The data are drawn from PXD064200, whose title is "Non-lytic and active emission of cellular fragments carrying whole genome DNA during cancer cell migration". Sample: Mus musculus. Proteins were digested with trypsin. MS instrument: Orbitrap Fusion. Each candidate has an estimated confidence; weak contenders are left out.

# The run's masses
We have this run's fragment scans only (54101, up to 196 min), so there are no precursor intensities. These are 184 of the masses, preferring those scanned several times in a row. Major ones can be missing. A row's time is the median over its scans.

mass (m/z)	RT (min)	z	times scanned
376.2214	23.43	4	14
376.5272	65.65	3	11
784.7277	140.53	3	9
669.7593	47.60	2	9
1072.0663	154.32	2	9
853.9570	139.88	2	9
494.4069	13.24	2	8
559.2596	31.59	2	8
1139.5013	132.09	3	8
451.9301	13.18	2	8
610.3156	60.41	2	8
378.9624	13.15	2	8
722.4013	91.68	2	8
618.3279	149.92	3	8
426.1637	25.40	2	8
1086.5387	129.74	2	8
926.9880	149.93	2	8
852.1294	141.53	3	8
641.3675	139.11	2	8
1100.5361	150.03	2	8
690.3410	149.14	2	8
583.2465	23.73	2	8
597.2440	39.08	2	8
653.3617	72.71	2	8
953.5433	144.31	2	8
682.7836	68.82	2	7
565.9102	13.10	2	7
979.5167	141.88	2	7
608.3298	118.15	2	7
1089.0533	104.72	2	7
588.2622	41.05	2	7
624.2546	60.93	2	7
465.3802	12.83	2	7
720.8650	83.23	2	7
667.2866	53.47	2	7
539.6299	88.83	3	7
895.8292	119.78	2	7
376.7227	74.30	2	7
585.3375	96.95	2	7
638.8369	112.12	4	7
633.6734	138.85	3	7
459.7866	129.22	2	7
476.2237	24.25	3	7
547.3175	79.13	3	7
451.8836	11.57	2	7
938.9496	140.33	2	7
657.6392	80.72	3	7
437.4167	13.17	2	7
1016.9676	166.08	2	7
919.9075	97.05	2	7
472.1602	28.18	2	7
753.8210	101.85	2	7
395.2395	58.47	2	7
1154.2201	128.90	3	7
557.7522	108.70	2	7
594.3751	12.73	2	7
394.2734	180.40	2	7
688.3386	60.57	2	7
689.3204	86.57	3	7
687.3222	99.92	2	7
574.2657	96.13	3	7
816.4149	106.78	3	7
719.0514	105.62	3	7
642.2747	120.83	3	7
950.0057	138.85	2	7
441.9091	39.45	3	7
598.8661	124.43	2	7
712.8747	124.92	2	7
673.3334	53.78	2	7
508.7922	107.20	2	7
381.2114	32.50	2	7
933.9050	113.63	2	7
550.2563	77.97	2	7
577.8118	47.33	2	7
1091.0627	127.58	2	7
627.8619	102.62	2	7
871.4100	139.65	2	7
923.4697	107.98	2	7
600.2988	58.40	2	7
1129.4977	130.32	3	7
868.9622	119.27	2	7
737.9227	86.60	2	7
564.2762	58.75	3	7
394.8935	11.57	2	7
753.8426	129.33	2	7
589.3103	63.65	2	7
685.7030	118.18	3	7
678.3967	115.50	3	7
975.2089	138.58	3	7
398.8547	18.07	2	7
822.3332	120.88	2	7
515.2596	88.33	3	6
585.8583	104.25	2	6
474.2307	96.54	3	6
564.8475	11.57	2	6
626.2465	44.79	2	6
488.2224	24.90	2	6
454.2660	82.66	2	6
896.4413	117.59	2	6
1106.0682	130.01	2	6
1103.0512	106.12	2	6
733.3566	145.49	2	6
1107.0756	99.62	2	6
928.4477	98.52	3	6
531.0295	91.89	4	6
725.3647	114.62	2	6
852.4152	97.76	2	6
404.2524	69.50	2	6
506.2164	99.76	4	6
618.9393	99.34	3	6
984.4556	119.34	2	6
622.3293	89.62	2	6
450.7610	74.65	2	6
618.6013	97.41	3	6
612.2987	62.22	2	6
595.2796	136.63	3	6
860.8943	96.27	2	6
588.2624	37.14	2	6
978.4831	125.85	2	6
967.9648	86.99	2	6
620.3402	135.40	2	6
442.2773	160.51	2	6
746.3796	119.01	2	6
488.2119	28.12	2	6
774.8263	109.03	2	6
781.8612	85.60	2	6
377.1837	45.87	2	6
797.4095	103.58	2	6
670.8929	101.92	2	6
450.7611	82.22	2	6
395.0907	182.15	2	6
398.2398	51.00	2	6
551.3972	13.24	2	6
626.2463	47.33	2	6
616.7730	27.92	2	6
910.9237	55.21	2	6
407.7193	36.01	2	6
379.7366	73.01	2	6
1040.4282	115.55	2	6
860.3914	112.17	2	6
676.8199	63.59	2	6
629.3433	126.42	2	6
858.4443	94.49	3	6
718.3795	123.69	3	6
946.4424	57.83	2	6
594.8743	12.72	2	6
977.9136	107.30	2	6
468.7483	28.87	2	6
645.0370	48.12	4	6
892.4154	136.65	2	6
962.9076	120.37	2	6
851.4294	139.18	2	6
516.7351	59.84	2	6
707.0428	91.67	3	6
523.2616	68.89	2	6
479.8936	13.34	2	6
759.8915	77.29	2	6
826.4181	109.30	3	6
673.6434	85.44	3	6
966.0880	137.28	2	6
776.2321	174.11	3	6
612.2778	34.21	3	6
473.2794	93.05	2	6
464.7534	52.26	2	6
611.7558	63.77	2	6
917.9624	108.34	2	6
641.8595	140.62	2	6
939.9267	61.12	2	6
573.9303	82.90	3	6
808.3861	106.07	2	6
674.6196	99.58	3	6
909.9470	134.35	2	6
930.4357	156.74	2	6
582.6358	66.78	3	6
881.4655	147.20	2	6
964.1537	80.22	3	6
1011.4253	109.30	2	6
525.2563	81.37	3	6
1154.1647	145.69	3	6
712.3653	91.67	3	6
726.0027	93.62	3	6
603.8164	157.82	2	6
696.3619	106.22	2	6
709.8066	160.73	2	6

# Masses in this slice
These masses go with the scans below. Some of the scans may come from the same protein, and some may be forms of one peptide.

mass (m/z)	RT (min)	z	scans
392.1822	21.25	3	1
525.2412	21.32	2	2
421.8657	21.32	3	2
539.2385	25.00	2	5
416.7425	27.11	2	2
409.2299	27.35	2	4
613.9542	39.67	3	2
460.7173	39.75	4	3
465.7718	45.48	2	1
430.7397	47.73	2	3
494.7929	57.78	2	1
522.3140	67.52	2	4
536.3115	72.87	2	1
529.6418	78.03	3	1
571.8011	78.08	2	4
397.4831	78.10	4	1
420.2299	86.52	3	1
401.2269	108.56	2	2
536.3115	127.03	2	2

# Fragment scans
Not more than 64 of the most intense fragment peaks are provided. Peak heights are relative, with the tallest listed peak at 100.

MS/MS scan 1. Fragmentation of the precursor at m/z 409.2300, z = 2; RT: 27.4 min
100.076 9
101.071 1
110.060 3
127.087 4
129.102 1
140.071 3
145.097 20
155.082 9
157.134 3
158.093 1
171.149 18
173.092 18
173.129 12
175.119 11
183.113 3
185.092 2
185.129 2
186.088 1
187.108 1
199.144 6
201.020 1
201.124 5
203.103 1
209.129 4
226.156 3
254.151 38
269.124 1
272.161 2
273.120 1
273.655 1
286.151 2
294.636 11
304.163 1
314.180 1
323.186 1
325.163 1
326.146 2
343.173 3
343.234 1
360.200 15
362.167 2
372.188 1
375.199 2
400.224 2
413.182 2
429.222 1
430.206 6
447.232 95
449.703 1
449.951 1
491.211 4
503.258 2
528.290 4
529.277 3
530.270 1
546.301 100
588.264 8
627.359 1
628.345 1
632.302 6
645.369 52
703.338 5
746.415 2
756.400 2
Ion assignments:
175.12  y(1)
360.20  y(3)
447.23  y(4)
546.30  y(5)
273.66  y(5)^2
645.37  y(6)
323.19  y(6)^2
746.42  y(7)
173.09  b(2)
272.16  b(3)
158.09  y(1)-NH3
286.15  y(2)-NH3
343.17  y(3)-NH3
429.22  y(4)-H2O
430.21  y(4)-NH3
528.29  y(5)-H2O
529.28  y(5)-NH3
627.36  y(6)-H2O
628.35  y(6)-NH3
314.18  y(6)-H2O^2
155.08  b(2)-H2O
254.15  b(3)-H2O
145.10  a(2)
400.22  p-H2O^2
171.15  int(VV-CO)
173.13  int(TV-CO)
183.11  int(TV-H2O)
186.09  int(GQ)
187.11  int(VS)
199.14  int(VV)
201.12  int(TV)
273.12  int(SGQ)
372.19  int(VSGQ)
101.07  imm Q
Top hit: ATVVSGQR - 99%
From: Gag-Pol polyprotein (A0A7S8ZXC7)

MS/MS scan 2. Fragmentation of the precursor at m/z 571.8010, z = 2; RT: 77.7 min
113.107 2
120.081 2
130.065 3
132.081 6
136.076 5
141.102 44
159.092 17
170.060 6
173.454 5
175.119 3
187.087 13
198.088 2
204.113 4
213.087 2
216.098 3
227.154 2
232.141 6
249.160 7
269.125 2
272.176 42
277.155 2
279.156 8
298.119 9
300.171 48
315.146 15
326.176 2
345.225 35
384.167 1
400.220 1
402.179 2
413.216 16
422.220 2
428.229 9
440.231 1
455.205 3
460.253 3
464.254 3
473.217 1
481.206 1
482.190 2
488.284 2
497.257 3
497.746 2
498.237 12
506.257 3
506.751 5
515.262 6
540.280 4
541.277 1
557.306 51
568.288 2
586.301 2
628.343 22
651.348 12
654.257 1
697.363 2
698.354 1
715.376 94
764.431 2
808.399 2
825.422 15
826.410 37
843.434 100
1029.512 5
Ion assignments:
175.12  y(1)
232.14  y(2)
345.23  y(3)
460.25  y(4)
557.31  y(5)
279.16  y(5)^2
628.34  y(6)
715.38  y(7)
843.43  y(8)
422.22  y(8)^2
1029.51  y(9)
300.17  b(2)
428.23  b(3)
515.26  b(4)
586.30  b(5)
540.28  y(5)-NH3
697.36  y(7)-H2O
698.35  y(7)-NH3
825.42  y(8)-H2O
826.41  y(8)-NH3
413.22  y(8)-H2O^2
506.26  y(9)-H2O^2
506.75  y(9)-NH3^2
498.24  b(4)-NH3
568.29  b(5)-H2O
272.18  a(2)
198.09  int(QS-H2O)
213.09  int(PD)
216.10  int(QS)
315.15  int(WQ)
384.17  int(WQS-H2O)
402.18  int(WQS)
473.22  int(WQSA)
159.09  imm W
Top hit: IWQSAPDIGR - 99%
From: Gag-Pol polyprotein (A0A7S8ZXC7)

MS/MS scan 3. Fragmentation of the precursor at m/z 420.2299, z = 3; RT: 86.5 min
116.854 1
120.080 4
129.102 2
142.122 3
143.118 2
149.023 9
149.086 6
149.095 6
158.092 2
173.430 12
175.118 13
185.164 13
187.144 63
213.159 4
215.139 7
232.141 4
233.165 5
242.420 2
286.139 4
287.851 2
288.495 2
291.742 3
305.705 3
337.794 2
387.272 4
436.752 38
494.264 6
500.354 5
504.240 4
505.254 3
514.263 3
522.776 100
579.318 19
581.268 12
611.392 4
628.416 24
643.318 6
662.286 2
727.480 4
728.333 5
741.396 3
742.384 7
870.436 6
Ion assignments:
175.12  y(1)
504.24  y(4)
436.75  y(7)^2
494.26  y(8)^2
522.78  y(9)^2
579.32  y(10)^2
215.14  b(2)
158.09  y(1)-NH3
643.32  y(5)-NH3
741.40  y(6)-H2O
742.38  y(6)-NH3
514.26  y(9)-NH3^2
187.14  a(2)
185.16  int(LV-CO)
213.16  int(LV)
286.14  int(LGD)
Top hit: TLGDLVREAER - 99%
From: Gag-Pol polyprotein (A0A7S8ZXC7)

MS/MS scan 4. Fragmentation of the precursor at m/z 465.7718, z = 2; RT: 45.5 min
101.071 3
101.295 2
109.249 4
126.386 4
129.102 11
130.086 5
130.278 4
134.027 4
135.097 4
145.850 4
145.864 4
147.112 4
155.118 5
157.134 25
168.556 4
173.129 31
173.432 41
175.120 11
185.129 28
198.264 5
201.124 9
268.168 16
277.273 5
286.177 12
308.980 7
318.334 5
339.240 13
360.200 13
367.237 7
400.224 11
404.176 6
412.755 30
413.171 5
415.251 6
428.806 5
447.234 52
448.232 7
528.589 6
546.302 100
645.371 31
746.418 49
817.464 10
Relative to scan 1, the neutral mass is about 113.08 Da heavier. Shared peaks include that scan's y(1), y(3), y(4), y(5), y(6) and y(7). Shifted by that mass: scan 1's b(2) to 286.18 (b(3) here).
Ion assignments:
175.12  y(1)
360.20  y(3)
447.23  y(4)
546.30  y(5)
645.37  y(6)
746.42  y(7)
817.46  y(8)
185.13  b(2)
286.18  b(3)
400.22  y(8)-H2O^2
268.17  b(3)-H2O
367.24  b(4)-H2O
157.13  a(2)
173.13  int(TV-CO)
201.12  int(TV)
101.07  imm Q
Top hit: LATVVSGQR - 99%
From: Gag-Pol polyprotein (A0A7S8ZXC7)

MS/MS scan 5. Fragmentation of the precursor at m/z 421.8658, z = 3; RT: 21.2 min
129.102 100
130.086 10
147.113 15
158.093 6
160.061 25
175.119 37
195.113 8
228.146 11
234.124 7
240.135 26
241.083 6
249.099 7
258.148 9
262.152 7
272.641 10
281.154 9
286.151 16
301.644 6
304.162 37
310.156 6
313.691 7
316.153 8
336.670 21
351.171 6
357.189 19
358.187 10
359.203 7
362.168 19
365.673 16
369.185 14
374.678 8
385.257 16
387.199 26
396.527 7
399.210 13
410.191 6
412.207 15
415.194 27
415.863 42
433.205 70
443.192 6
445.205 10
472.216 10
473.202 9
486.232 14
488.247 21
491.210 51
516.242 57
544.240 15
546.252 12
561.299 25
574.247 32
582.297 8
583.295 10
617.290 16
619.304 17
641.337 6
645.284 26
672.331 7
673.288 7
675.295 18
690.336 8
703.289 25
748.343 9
Ion assignments:
175.12  y(1)
304.16  y(2)
433.21  y(3)
619.30  y(4)
310.16  y(4)^2
748.34  y(5)
374.68  y(5)^2
286.15  b(2)
387.20  b(3)
516.24  b(4)
645.28  b(5)
158.09  y(1)-NH3
415.19  y(3)-H2O
301.64  y(4)-NH3^2
365.67  y(5)-H2O^2
369.19  b(3)-H2O
359.20  a(3)
488.25  a(4)
617.29  a(5)
415.86  p-H2O^3
Top hit: RETEEK(cm)EER - 70%
From: Gag-Pol polyprotein (A0A7S8ZXC7), if the peptide is right

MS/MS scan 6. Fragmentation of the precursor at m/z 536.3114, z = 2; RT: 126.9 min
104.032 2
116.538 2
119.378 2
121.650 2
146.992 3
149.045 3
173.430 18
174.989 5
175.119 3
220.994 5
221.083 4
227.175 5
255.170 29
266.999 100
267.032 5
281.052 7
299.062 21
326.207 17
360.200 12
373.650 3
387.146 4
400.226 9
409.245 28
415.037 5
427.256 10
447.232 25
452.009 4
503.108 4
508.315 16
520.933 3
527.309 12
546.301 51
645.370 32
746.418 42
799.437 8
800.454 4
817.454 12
Compared with scan 4, this peptide measures about 141.08 Da heavier. The peaks in common include that scan's y(1), y(3), y(4), y(5), y(6), y(7) and y(8). Moved by the same mass: scan 4's b(2) to 326.21 (b(3) here), b(3) to 427.26 (b(4) here).
Ion assignments:
175.12  y(1)
360.20  y(3)
447.23  y(4)
546.30  y(5)
645.37  y(6)
746.42  y(7)
817.45  y(8)
255.17  b(2)
326.21  b(3)
427.26  b(4)
799.44  y(8)-H2O
400.23  y(8)-H2O^2
409.25  b(4)-H2O
508.32  b(5)-H2O
227.18  a(2)
527.31  p-H2O^2
Top hit: (fo)-LLATVVSGQR - 90%
From: Gag-Pol polyprotein (A0A7S8ZXC7)

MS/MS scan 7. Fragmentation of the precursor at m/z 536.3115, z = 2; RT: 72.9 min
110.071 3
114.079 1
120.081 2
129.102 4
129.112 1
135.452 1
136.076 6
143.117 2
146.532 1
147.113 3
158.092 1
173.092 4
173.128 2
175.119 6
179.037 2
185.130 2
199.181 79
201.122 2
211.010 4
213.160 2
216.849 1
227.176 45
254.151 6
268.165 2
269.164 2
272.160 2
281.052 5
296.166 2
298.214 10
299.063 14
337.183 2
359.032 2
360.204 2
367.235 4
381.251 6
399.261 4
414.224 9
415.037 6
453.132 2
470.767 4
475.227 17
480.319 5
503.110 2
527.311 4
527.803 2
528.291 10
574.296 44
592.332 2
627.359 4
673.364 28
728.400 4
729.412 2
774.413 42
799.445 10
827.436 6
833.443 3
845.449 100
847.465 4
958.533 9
Against scan 4, this peptide measures about 141.08 Da heavier. Recurring here: scan 4's y(1) and y(3). Shifted by that mass: scan 4's y(8) to 958.53 (y(9) here).
Ion assignments:
175.12  y(1)
360.20  y(3)
475.23  y(4)
574.30  y(5)
673.36  y(6)
337.18  y(6)^2
774.41  y(7)
845.45  y(8)
958.53  y(9)
227.18  b(2)
298.21  b(3)
399.26  b(4)
158.09  y(1)-NH3
827.44  y(8)-H2O
414.22  y(8)-H2O^2
470.77  y(9)-H2O^2
381.25  b(4)-H2O
480.32  b(5)-H2O
199.18  a(2)
527.31  p-H2O^2
527.80  p-NH3^2
173.09  int(AT)
173.13  int(TV-CO)
185.13  int(LA)
201.12  int(TV)
254.15  int(ATV-H2O)
272.16  int(ATV)
Top hit: LLATVVS(fo)GQR - 90%
From: Gag-Pol polyprotein (A0A7S8ZXC7)

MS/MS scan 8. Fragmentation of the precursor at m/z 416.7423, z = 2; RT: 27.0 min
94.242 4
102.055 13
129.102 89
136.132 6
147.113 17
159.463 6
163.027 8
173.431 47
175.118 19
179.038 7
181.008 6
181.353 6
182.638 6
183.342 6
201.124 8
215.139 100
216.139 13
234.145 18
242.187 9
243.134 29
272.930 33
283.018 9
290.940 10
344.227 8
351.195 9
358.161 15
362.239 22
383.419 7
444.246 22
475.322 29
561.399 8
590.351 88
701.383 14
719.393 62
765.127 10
Ion assignments:
147.11  y(1)
234.15  y(2)
362.24  y(3)
475.32  y(4)
590.35  y(5)
719.39  y(6)
243.13  b(2)
358.16  b(3)
129.10  y(1)-H2O
344.23  y(3)-H2O
701.38  y(6)-H2O
351.20  y(6)-H2O^2
215.14  a(2)
242.19  int(LK)
444.25  int(DLKS)
102.06  imm E
Top hit: LEDLKSK - 75% or IEDLKSK - 25%
From: Gag-Pol polyprotein (A0A7S8ZXC7) (or a close relative)

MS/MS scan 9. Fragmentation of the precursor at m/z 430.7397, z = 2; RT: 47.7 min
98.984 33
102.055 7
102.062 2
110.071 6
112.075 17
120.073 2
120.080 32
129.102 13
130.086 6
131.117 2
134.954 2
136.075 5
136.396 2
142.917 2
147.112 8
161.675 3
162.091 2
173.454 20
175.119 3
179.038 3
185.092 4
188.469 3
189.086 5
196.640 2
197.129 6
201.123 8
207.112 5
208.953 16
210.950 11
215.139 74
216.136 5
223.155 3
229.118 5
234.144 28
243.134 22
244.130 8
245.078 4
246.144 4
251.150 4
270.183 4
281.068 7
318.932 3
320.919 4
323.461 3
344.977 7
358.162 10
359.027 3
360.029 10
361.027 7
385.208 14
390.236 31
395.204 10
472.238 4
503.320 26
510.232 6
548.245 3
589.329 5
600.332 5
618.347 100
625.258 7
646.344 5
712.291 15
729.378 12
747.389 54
Ion assignments:
147.11  y(1)
234.14  y(2)
390.24  y(3)
503.32  y(4)
618.35  y(5)
747.39  y(6)
243.13  b(2)
358.16  b(3)
129.10  y(1)-H2O
130.09  y(1)-NH3
216.14  y(2)-H2O
600.33  y(5)-H2O
729.38  y(6)-H2O
215.14  a(2)
201.12  int(DL-CO)
229.12  int(DL)
244.13  int(K(fo)S)
245.08  int(ED)
270.18  int(LK(fo))
385.21  int(DLK(fo))
472.24  int(DLK(fo)S)
102.06  imm E
Top hit: LEDLK(fo)SK - 80% or LEDLKS(fo)K - 5%
From: Gag-Pol polyprotein (A0A7S8ZXC7) (or a close relative)

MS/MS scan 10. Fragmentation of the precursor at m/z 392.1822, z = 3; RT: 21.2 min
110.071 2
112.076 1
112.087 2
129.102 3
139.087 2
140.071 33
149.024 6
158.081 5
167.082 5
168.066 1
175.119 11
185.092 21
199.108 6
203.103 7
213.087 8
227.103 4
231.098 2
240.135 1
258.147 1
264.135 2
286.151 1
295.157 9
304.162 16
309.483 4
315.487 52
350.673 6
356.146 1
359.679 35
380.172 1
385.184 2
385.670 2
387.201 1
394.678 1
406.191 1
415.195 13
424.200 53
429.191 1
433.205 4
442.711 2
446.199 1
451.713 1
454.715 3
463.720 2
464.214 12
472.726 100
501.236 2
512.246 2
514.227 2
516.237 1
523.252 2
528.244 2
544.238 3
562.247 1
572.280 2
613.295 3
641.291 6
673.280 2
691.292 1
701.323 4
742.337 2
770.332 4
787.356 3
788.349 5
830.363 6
Ion assignments:
175.12  y(1)
304.16  y(2)
433.21  y(3)
295.16  y(4)^2
359.68  y(5)^2
424.20  y(6)^2
472.73  y(7)^2
315.49  y(7)^3
523.25  y(8)^2
231.10  b(2)
742.34  b(6)
286.15  y(2)-H2O
415.20  y(3)-H2O
572.28  y(4)-NH3
701.32  y(5)-NH3
350.67  y(5)-H2O^2
830.36  y(6)-NH3
463.72  y(7)-H2O^2
464.21  y(7)-NH3^2
213.09  b(2)-H2O
203.10  a(2)
199.11  int(TP)
227.10  int(PE)
356.15  int(PEE)
512.25  int(PEER)
544.24  int(EERE)
641.29  int(PEERE)
770.33  int(PEEREE)
112.09  imm R-NH3
Top hit: ETPEEREER - 99%
From: Gag-Pol polyprotein (A0A7S8ZXC7)

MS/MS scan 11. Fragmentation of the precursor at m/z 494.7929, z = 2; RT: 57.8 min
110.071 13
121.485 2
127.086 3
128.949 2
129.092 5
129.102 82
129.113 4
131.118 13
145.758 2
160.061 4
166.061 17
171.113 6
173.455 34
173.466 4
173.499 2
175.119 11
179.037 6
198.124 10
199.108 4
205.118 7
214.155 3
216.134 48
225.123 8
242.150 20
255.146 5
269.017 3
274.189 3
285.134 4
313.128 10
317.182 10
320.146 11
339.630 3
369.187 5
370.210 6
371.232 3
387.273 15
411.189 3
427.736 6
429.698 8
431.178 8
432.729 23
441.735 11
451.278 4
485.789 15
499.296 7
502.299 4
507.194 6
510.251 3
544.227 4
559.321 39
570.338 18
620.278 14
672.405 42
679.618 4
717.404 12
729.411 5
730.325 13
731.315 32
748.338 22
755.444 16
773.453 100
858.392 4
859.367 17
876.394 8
Ion assignments:
175.12  y(1)
274.19  y(2)
387.27  y(3)
502.30  y(4)
559.32  y(5)
672.41  y(6)
773.45  y(7)
451.28  y(8)^2
216.13  b(2)
317.18  b(3)
755.44  y(7)-H2O
198.12  b(2)-H2O
199.11  b(2)-NH3
485.79  p-H2O^2
129.11  imm R
Top hit: SKTLGDLVR - 99%
From: Gag-Pol polyprotein (A0A7S8ZXC7)

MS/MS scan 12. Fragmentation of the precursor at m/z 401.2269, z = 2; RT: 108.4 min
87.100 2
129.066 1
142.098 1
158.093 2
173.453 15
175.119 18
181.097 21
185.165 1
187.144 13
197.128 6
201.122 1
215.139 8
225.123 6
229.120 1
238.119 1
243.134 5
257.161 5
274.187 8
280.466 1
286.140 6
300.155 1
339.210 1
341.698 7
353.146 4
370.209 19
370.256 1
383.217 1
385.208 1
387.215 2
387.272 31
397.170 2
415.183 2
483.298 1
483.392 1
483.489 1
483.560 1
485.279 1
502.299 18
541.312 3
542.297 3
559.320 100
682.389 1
Relative to scan 11, the neutral mass is about 187.13 Da lighter. Shared peaks include that scan's y(1), y(2), y(3), y(4) and y(5).
Ion assignments:
175.12  y(1)
274.19  y(2)
387.27  y(3)
502.30  y(4)
559.32  y(5)
243.13  b(2)
300.16  b(3)
415.18  b(4)
158.09  y(1)-NH3
257.16  y(2)-NH3
541.31  y(5)-H2O
542.30  y(5)-NH3
225.12  b(2)-H2O
397.17  b(4)-H2O
215.14  a(2)
201.12  int(DL-CO)
229.12  int(DL)
286.14  int(LGD)
385.21  int(GDLV)
Top hit: (fo)-TLGDLVR - 60% or T(fo)LGDLVR - 20%
From: Gag-Pol polyprotein (A0A7S8ZXC7)

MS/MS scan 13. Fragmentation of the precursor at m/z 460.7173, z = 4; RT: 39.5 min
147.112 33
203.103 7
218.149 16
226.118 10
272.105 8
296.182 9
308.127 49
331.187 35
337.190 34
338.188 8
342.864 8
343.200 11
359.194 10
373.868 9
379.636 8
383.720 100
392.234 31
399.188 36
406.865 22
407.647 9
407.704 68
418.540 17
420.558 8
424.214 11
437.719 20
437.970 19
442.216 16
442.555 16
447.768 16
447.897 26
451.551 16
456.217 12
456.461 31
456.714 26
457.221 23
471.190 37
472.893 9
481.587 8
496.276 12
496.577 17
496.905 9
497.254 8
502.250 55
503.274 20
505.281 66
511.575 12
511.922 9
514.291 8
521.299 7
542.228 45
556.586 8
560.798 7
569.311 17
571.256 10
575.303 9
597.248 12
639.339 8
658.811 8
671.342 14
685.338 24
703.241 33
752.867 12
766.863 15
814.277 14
Ion assignments:
147.11  y(1)
308.13  y(2)
471.19  y(3)
542.23  y(4)
703.24  y(5)
383.72  b(6)^2
447.77  b(7)^2
505.28  b(8)^2
337.19  b(8)^3
569.31  b(9)^2
685.34  b(11)^2
457.22  b(11)^3
766.86  b(12)^2
511.58  b(12)^3
814.28  y(6)-NH3
407.65  y(6)-NH3^2
296.18  b(2)-NH3
521.30  b(4)-NH3
496.28  b(8)-H2O^2
560.80  b(9)-NH3^2
456.22  p-H2O^4
456.46  p-NH3^4
226.12  int(PQ)
456.71  p-NH3^4 iso1
Top hit: RRPQLDKDQC(cm)AYC(cm)K - 99%
From: Gag-Pol polyprotein (A0A7S8ZXC7)

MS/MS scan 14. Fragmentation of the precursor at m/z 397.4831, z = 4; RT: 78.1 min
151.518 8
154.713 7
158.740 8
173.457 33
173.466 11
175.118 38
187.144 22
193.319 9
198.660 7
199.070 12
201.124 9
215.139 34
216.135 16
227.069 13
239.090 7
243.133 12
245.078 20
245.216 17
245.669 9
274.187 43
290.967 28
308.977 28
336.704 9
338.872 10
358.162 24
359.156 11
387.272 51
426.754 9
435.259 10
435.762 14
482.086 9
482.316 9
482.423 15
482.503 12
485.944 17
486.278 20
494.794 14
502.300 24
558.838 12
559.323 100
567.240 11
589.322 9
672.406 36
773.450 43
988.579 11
Against scan 11, the neutral mass is about 598.33 Da heavier. The peaks in common include that scan's y(1), y(2), y(3), y(4), y(5), y(6) and y(7).
Ion assignments:
175.12  y(1)
274.19  y(2)
387.27  y(3)
502.30  y(4)
559.32  y(5)
672.41  y(6)
336.70  y(6)^2
773.45  y(7)
988.58  y(9)
494.79  y(9)^2
558.84  y(10)^2
243.13  b(2)
358.16  b(3)
486.28  y(9)-NH3^2
215.14  a(2)
216.14  int(KS)
245.08  int(ED)
Top hit: LEDLKSKTLGDLVR - 99%
From: Gag-Pol polyprotein (A0A7S8ZXC7)

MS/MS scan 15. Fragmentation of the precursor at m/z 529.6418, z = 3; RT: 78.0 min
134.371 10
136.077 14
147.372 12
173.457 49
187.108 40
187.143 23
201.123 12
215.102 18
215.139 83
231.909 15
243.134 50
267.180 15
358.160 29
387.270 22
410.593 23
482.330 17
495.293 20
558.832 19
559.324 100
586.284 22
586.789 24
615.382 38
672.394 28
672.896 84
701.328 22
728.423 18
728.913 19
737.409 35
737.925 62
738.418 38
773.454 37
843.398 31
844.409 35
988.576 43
Same neutral mass as scan 14, in a different charge state and at about the same time. Recurring here: scan 14's b(2), b(3), y(3), y(5), y(6), y(7), y(9) and y(10)^2.
Ion assignments:
387.27  y(3)
559.32  y(5)
672.39  y(6)
773.45  y(7)
988.58  y(9)
558.83  y(10)^2
615.38  y(11)^2
410.59  y(11)^3
672.90  y(12)^2
737.41  y(13)^2
243.13  b(2)
358.16  b(3)
728.42  y(13)-H2O^2
728.91  y(13)-NH3^2
215.14  a(2)
Top hit: LEDLKSKTLGDLVR - 99%
From: Gag-Pol polyprotein (A0A7S8ZXC7)

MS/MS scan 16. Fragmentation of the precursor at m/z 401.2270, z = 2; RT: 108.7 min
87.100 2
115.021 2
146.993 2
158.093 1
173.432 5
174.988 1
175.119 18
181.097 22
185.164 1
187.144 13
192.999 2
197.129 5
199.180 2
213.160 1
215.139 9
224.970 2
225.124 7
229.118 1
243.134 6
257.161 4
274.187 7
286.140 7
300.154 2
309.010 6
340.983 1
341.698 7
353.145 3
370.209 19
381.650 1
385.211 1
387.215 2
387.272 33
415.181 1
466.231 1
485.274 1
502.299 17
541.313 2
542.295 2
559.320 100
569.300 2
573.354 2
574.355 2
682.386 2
Relative to scan 11, the neutral mass is about 187.13 Da lighter. Shared peaks include that scan's y(1), y(2), y(3), y(4) and y(5).
Ion assignments:
175.12  y(1)
274.19  y(2)
387.27  y(3)
502.30  y(4)
559.32  y(5)
243.13  b(2)
300.15  b(3)
415.18  b(4)
158.09  y(1)-NH3
257.16  y(2)-NH3
485.27  y(4)-NH3
541.31  y(5)-H2O
542.30  y(5)-NH3
225.12  b(2)-H2O
215.14  a(2)
185.16  int(LV-CO)
213.16  int(LV)
229.12  int(DL)
286.14  int(LGD)
385.21  int(GDLV)
Top hit: (fo)-TLGDLVR - 70% or T(fo)LGDLVR - 15%
From: Gag-Pol polyprotein (A0A7S8ZXC7)

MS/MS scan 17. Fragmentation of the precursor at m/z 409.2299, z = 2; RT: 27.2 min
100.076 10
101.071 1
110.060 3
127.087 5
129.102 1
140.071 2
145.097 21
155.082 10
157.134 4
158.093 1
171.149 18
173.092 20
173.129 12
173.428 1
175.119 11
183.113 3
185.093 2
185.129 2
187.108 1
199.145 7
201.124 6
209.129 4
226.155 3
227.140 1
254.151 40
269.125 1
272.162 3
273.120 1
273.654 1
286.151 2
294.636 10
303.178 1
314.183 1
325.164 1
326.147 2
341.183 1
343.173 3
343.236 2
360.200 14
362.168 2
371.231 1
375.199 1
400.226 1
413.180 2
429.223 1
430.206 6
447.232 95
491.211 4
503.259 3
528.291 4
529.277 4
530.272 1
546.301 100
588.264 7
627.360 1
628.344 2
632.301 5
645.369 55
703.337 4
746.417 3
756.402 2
The same precursor as scan 1 and at about the same time. The peaks in common include scan 1's b(3), y(1), y(3), y(4), y(5), y(5)^2, y(6) and y(7).
Ion assignments:
175.12  y(1)
303.18  y(2)
360.20  y(3)
447.23  y(4)
546.30  y(5)
273.65  y(5)^2
645.37  y(6)
746.42  y(7)
173.09  b(2)
272.16  b(3)
371.23  b(4)
158.09  y(1)-NH3
286.15  y(2)-NH3
343.17  y(3)-NH3
429.22  y(4)-H2O
430.21  y(4)-NH3
528.29  y(5)-H2O
529.28  y(5)-NH3
627.36  y(6)-H2O
628.34  y(6)-NH3
314.18  y(6)-H2O^2
155.08  b(2)-H2O
254.15  b(3)-H2O
145.10  a(2)
343.24  a(4)
400.23  p-H2O^2
171.15  int(VV-CO)
173.13  int(TV-CO)
183.11  int(TV-H2O)
187.11  int(VS)
199.15  int(VV)
201.12  int(TV)
273.12  int(SGQ)
101.07  imm Q
Top hit: ATVVSGQR - 99%
From: Gag-Pol polyprotein (A0A7S8ZXC7)

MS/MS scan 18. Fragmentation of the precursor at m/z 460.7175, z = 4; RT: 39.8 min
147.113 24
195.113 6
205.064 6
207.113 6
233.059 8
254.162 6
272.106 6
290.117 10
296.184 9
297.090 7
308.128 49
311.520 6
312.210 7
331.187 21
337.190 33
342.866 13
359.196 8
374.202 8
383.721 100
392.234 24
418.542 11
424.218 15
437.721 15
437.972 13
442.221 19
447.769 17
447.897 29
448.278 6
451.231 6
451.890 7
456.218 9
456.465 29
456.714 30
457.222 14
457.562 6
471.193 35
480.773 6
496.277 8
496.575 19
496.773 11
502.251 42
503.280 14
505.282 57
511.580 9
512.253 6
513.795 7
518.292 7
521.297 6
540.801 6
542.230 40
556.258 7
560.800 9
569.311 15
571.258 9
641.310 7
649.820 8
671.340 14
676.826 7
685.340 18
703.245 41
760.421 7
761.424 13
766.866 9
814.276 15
Same precursor as scan 13 and at about the same time. Shared peaks include scan 13's b(11)^2, b(12)^2, b(12)^3, y(1), y(2), y(3), y(4) and y(5).
Ion assignments:
147.11  y(1)
308.13  y(2)
471.19  y(3)
542.23  y(4)
703.25  y(5)
383.72  b(6)^2
447.77  b(7)^2
505.28  b(8)^2
337.19  b(8)^3
569.31  b(9)^2
649.82  b(10)^2
685.34  b(11)^2
766.87  b(12)^2
511.58  b(12)^3
290.12  y(2)-H2O
814.28  y(6)-NH3
296.18  b(2)-NH3
521.30  b(4)-NH3
496.28  b(8)-H2O^2
496.77  b(8)-NH3^2
560.80  b(9)-NH3^2
641.31  b(10)-NH3^2
676.83  b(11)-NH3^2
456.22  p-H2O^4
456.47  p-NH3^4
205.06  int(C(cm)A-CO)
233.06  int(C(cm)A)
254.16  int(RP)
456.71  p-NH3^4 iso1
Top hit: RRPQLDKDQC(cm)AYC(cm)K - 99%
From: Gag-Pol polyprotein (A0A7S8ZXC7)

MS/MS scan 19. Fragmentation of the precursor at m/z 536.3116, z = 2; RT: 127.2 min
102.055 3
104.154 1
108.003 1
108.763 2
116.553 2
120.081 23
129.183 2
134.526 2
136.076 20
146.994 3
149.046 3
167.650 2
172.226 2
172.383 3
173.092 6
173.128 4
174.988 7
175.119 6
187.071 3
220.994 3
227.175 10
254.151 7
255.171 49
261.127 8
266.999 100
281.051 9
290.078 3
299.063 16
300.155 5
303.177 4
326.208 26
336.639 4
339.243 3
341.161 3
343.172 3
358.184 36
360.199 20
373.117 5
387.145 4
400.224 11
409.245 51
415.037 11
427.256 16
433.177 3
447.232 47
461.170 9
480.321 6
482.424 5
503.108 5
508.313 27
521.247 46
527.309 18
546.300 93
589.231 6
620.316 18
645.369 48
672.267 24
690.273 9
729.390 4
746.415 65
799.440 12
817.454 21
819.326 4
Same precursor as scan 6 and at about the same time. Shared peaks include that scan's b(4), y(1), y(3), y(4), y(5), y(6), y(7) and y(8).
Ion assignments:
175.12  y(1)
303.18  y(2)
360.20  y(3)
447.23  y(4)
546.30  y(5)
645.37  y(6)
746.42  y(7)
817.45  y(8)
255.17  b(2)
326.21  b(3)
427.26  b(4)
343.17  y(3)-NH3
729.39  y(7)-NH3
799.44  y(8)-H2O
400.22  y(8)-H2O^2
409.25  b(4)-H2O
508.31  b(5)-H2O
227.18  a(2)
527.31  p-H2O^2
173.09  int(AT)
Top hit: (fo)-LLATVVSGQR - 90%
From: Gag-Pol polyprotein (A0A7S8ZXC7)

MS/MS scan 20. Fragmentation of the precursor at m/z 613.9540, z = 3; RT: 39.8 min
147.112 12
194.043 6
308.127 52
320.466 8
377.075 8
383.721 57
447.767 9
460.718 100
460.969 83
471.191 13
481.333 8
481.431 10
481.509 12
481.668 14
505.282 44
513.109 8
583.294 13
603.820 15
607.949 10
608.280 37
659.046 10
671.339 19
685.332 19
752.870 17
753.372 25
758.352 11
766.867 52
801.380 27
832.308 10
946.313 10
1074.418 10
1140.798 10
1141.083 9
Same neutral mass as scan 13, at another charge and at about the same time. Recurring here: scan 13's b(6)^2, b(7)^2, b(8)^2, b(11)^2, b(12)^2, y(1), y(2) and y(3).
Ion assignments:
147.11  y(1)
308.13  y(2)
471.19  y(3)
946.31  y(7)
1074.42  y(8)
383.72  b(6)^2
447.77  b(7)^2
505.28  b(8)^2
685.33  b(11)^2
766.87  b(12)^2
758.35  b(12)-NH3^2
607.95  p-H2O^3
608.28  p-NH3^3
Top hit: RRPQLDKDQC(cm)AYC(cm)K - 90%
From: Gag-Pol polyprotein (A0A7S8ZXC7)

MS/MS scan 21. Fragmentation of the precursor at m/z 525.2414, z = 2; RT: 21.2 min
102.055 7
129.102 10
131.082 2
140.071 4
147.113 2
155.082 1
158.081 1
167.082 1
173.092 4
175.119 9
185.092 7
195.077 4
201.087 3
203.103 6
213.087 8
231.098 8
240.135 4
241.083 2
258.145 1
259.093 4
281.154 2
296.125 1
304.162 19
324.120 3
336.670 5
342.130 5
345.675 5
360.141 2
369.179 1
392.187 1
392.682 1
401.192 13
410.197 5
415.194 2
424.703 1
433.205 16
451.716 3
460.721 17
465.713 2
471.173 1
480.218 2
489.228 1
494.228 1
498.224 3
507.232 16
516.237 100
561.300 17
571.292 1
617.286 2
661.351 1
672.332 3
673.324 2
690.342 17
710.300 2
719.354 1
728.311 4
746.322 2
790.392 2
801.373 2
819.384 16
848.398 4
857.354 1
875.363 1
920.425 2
Ion assignments:
175.12  y(1)
304.16  y(2)
433.21  y(3)
561.30  y(4)
281.15  y(4)^2
690.34  y(5)
345.68  y(5)^2
819.38  y(6)
410.20  y(6)^2
460.72  y(7)^2
231.10  b(2)
360.14  b(3)
746.32  b(6)
875.36  b(7)
415.19  y(3)-H2O
672.33  y(5)-H2O
336.67  y(5)-H2O^2
801.37  y(6)-H2O
401.19  y(6)-H2O^2
451.72  y(7)-H2O^2
213.09  b(2)-H2O
342.13  b(3)-H2O
471.17  b(4)-H2O
728.31  b(6)-H2O
857.35  b(7)-H2O
102.06  a(1)
203.10  a(2)
516.24  p-H2O^2
240.14  int(EK-H2O)
241.08  int(EE-H2O)
258.15  int(EK)
259.09  int(EE)
Top hit: ETEEKEER - 99%
From: Gag-Pol polyprotein (A0A7S8ZXC7)

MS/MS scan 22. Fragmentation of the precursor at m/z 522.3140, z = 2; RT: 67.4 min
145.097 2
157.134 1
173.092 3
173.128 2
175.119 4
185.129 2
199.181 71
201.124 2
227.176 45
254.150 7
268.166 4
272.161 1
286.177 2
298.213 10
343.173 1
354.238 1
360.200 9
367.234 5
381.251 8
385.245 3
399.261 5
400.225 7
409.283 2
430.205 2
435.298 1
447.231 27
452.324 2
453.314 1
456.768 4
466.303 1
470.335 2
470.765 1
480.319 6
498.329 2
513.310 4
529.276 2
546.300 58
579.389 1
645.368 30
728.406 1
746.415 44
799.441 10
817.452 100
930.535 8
Compared with scan 6, this peptide measures about 27.99 Da lighter. Shared peaks include scan 6's y(1), y(3), y(4), y(5), y(6), y(7) and y(8). Shifted by that mass: scan 6's b(2) to 227.18, b(3) to 298.21, b(4) to 399.26.
Ion assignments:
175.12  y(1)
360.20  y(3)
447.23  y(4)
546.30  y(5)
645.37  y(6)
746.42  y(7)
817.45  y(8)
930.54  y(9)
227.18  b(2)
298.21  b(3)
399.26  b(4)
498.33  b(5)
343.17  y(3)-NH3
430.21  y(4)-NH3
529.28  y(5)-NH3
728.41  y(7)-H2O
799.44  y(8)-H2O
400.23  y(8)-H2O^2
456.77  y(9)-H2O^2
381.25  b(4)-H2O
480.32  b(5)-H2O
579.39  b(6)-H2O
199.18  a(2)
470.34  a(5)
513.31  p-H2O^2
145.10  int(AT-CO)
157.13  int(LA-CO)
173.09  int(AT)
173.13  int(TV-CO)
185.13  int(LA)
201.12  int(TV)
254.15  int(ATV-H2O)
268.17  int(LAT-H2O)
272.16  int(ATV)
286.18  int(LAT)
385.25  int(LATV)
Top hit: LLATVVSGQR - 99%
From: Gag-Pol polyprotein (A0A7S8ZXC7)

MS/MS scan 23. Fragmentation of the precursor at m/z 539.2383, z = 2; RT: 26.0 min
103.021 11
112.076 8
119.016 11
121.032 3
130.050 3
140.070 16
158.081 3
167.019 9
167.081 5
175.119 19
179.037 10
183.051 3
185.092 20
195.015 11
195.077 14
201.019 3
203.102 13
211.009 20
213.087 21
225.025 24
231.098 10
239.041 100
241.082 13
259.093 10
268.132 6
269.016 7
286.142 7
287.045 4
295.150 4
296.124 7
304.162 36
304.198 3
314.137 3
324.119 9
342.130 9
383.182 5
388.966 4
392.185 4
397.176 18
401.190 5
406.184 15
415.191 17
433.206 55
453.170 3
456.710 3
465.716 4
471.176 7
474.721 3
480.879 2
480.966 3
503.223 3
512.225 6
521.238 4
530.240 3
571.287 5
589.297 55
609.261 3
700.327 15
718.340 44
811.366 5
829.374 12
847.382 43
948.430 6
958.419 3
Against scan 21, the neutral mass is about 27.99 Da heavier. Recurring here: scan 21's b(2), y(1), y(2) and y(3). Shifted by that mass, divided by the ion's charge: scan 21's y(4) to 589.30, y(4)^2 to 295.15, y(5) to 718.34, y(6) to 847.38, y(7)^2 to 474.72.
Ion assignments:
175.12  y(1)
304.16  y(2)
433.21  y(3)
589.30  y(4)
295.15  y(4)^2
718.34  y(5)
847.38  y(6)
948.43  y(7)
474.72  y(7)^2
231.10  b(2)
415.19  y(3)-H2O
571.29  y(4)-H2O
700.33  y(5)-H2O
829.37  y(6)-H2O
465.72  y(7)-H2O^2
213.09  b(2)-H2O
342.13  b(3)-H2O
471.18  b(4)-H2O
314.14  b(5)-H2O^2
203.10  a(2)
530.24  p-H2O^2
241.08  int(EE-H2O)
259.09  int(EE)
268.13  int(EK(fo)-H2O)
286.14  int(EK(fo))
Top hit: ETEEK(fo)EER - 90%
From: Gag-Pol polyprotein (A0A7S8ZXC7)

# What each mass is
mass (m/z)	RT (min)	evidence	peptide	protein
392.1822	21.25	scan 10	ETPEEREER	Gag-Pol polyprotein (A0A7S8ZXC7)
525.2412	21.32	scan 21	ETEEKEER	Gag-Pol polyprotein (A0A7S8ZXC7)
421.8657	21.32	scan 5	RETEEK(cm)EER (uncertain)	Gag-Pol polyprotein (A0A7S8ZXC7), if the peptide is right
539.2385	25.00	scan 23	ETEEK(fo)EER	Gag-Pol polyprotein (A0A7S8ZXC7)
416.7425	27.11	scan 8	LEDLKSK (I or L uncertain)	Gag-Pol polyprotein (A0A7S8ZXC7) (or a close relative)
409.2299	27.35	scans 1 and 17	ATVVSGQR	Gag-Pol polyprotein (A0A7S8ZXC7)
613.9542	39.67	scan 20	RRPQLDKDQC(cm)AYC(cm)K	Gag-Pol polyprotein (A0A7S8ZXC7)
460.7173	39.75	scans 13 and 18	RRPQLDKDQC(cm)AYC(cm)K	Gag-Pol polyprotein (A0A7S8ZXC7)
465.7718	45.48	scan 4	LATVVSGQR	Gag-Pol polyprotein (A0A7S8ZXC7)
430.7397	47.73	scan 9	LEDLK(fo)SK (site uncertain)	Gag-Pol polyprotein (A0A7S8ZXC7) (or a close relative)
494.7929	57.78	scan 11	SKTLGDLVR	Gag-Pol polyprotein (A0A7S8ZXC7)
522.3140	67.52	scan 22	LLATVVSGQR	Gag-Pol polyprotein (A0A7S8ZXC7)
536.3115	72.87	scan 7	LLATVVS(fo)GQR	Gag-Pol polyprotein (A0A7S8ZXC7)
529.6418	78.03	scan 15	LEDLKSKTLGDLVR	Gag-Pol polyprotein (A0A7S8ZXC7)
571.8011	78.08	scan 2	IWQSAPDIGR	Gag-Pol polyprotein (A0A7S8ZXC7)
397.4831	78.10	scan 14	LEDLKSKTLGDLVR	Gag-Pol polyprotein (A0A7S8ZXC7)
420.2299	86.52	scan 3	TLGDLVREAER	Gag-Pol polyprotein (A0A7S8ZXC7)
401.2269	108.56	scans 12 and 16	(fo)-TLGDLVR (site uncertain)	Gag-Pol polyprotein (A0A7S8ZXC7)
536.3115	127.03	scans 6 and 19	(fo)-LLATVVSGQR	Gag-Pol polyprotein (A0A7S8ZXC7)

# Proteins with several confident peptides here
- Scans 1, 2, 3, 4, 6, 7, 8, 9, 10, 11, 12, 13, 14, 15, 16, 17, 18, 19, 20, 21, 22 and 23: 12 peptides of Gag-Pol polyprotein (A0A7S8ZXC7). These scans cover residues 397-406, 411-428, 434-442, 446-453, 476-485 and 494-507 of its 1734 residues. 1 of the peptides could also come from a close relative. Scan 5 may belong here too.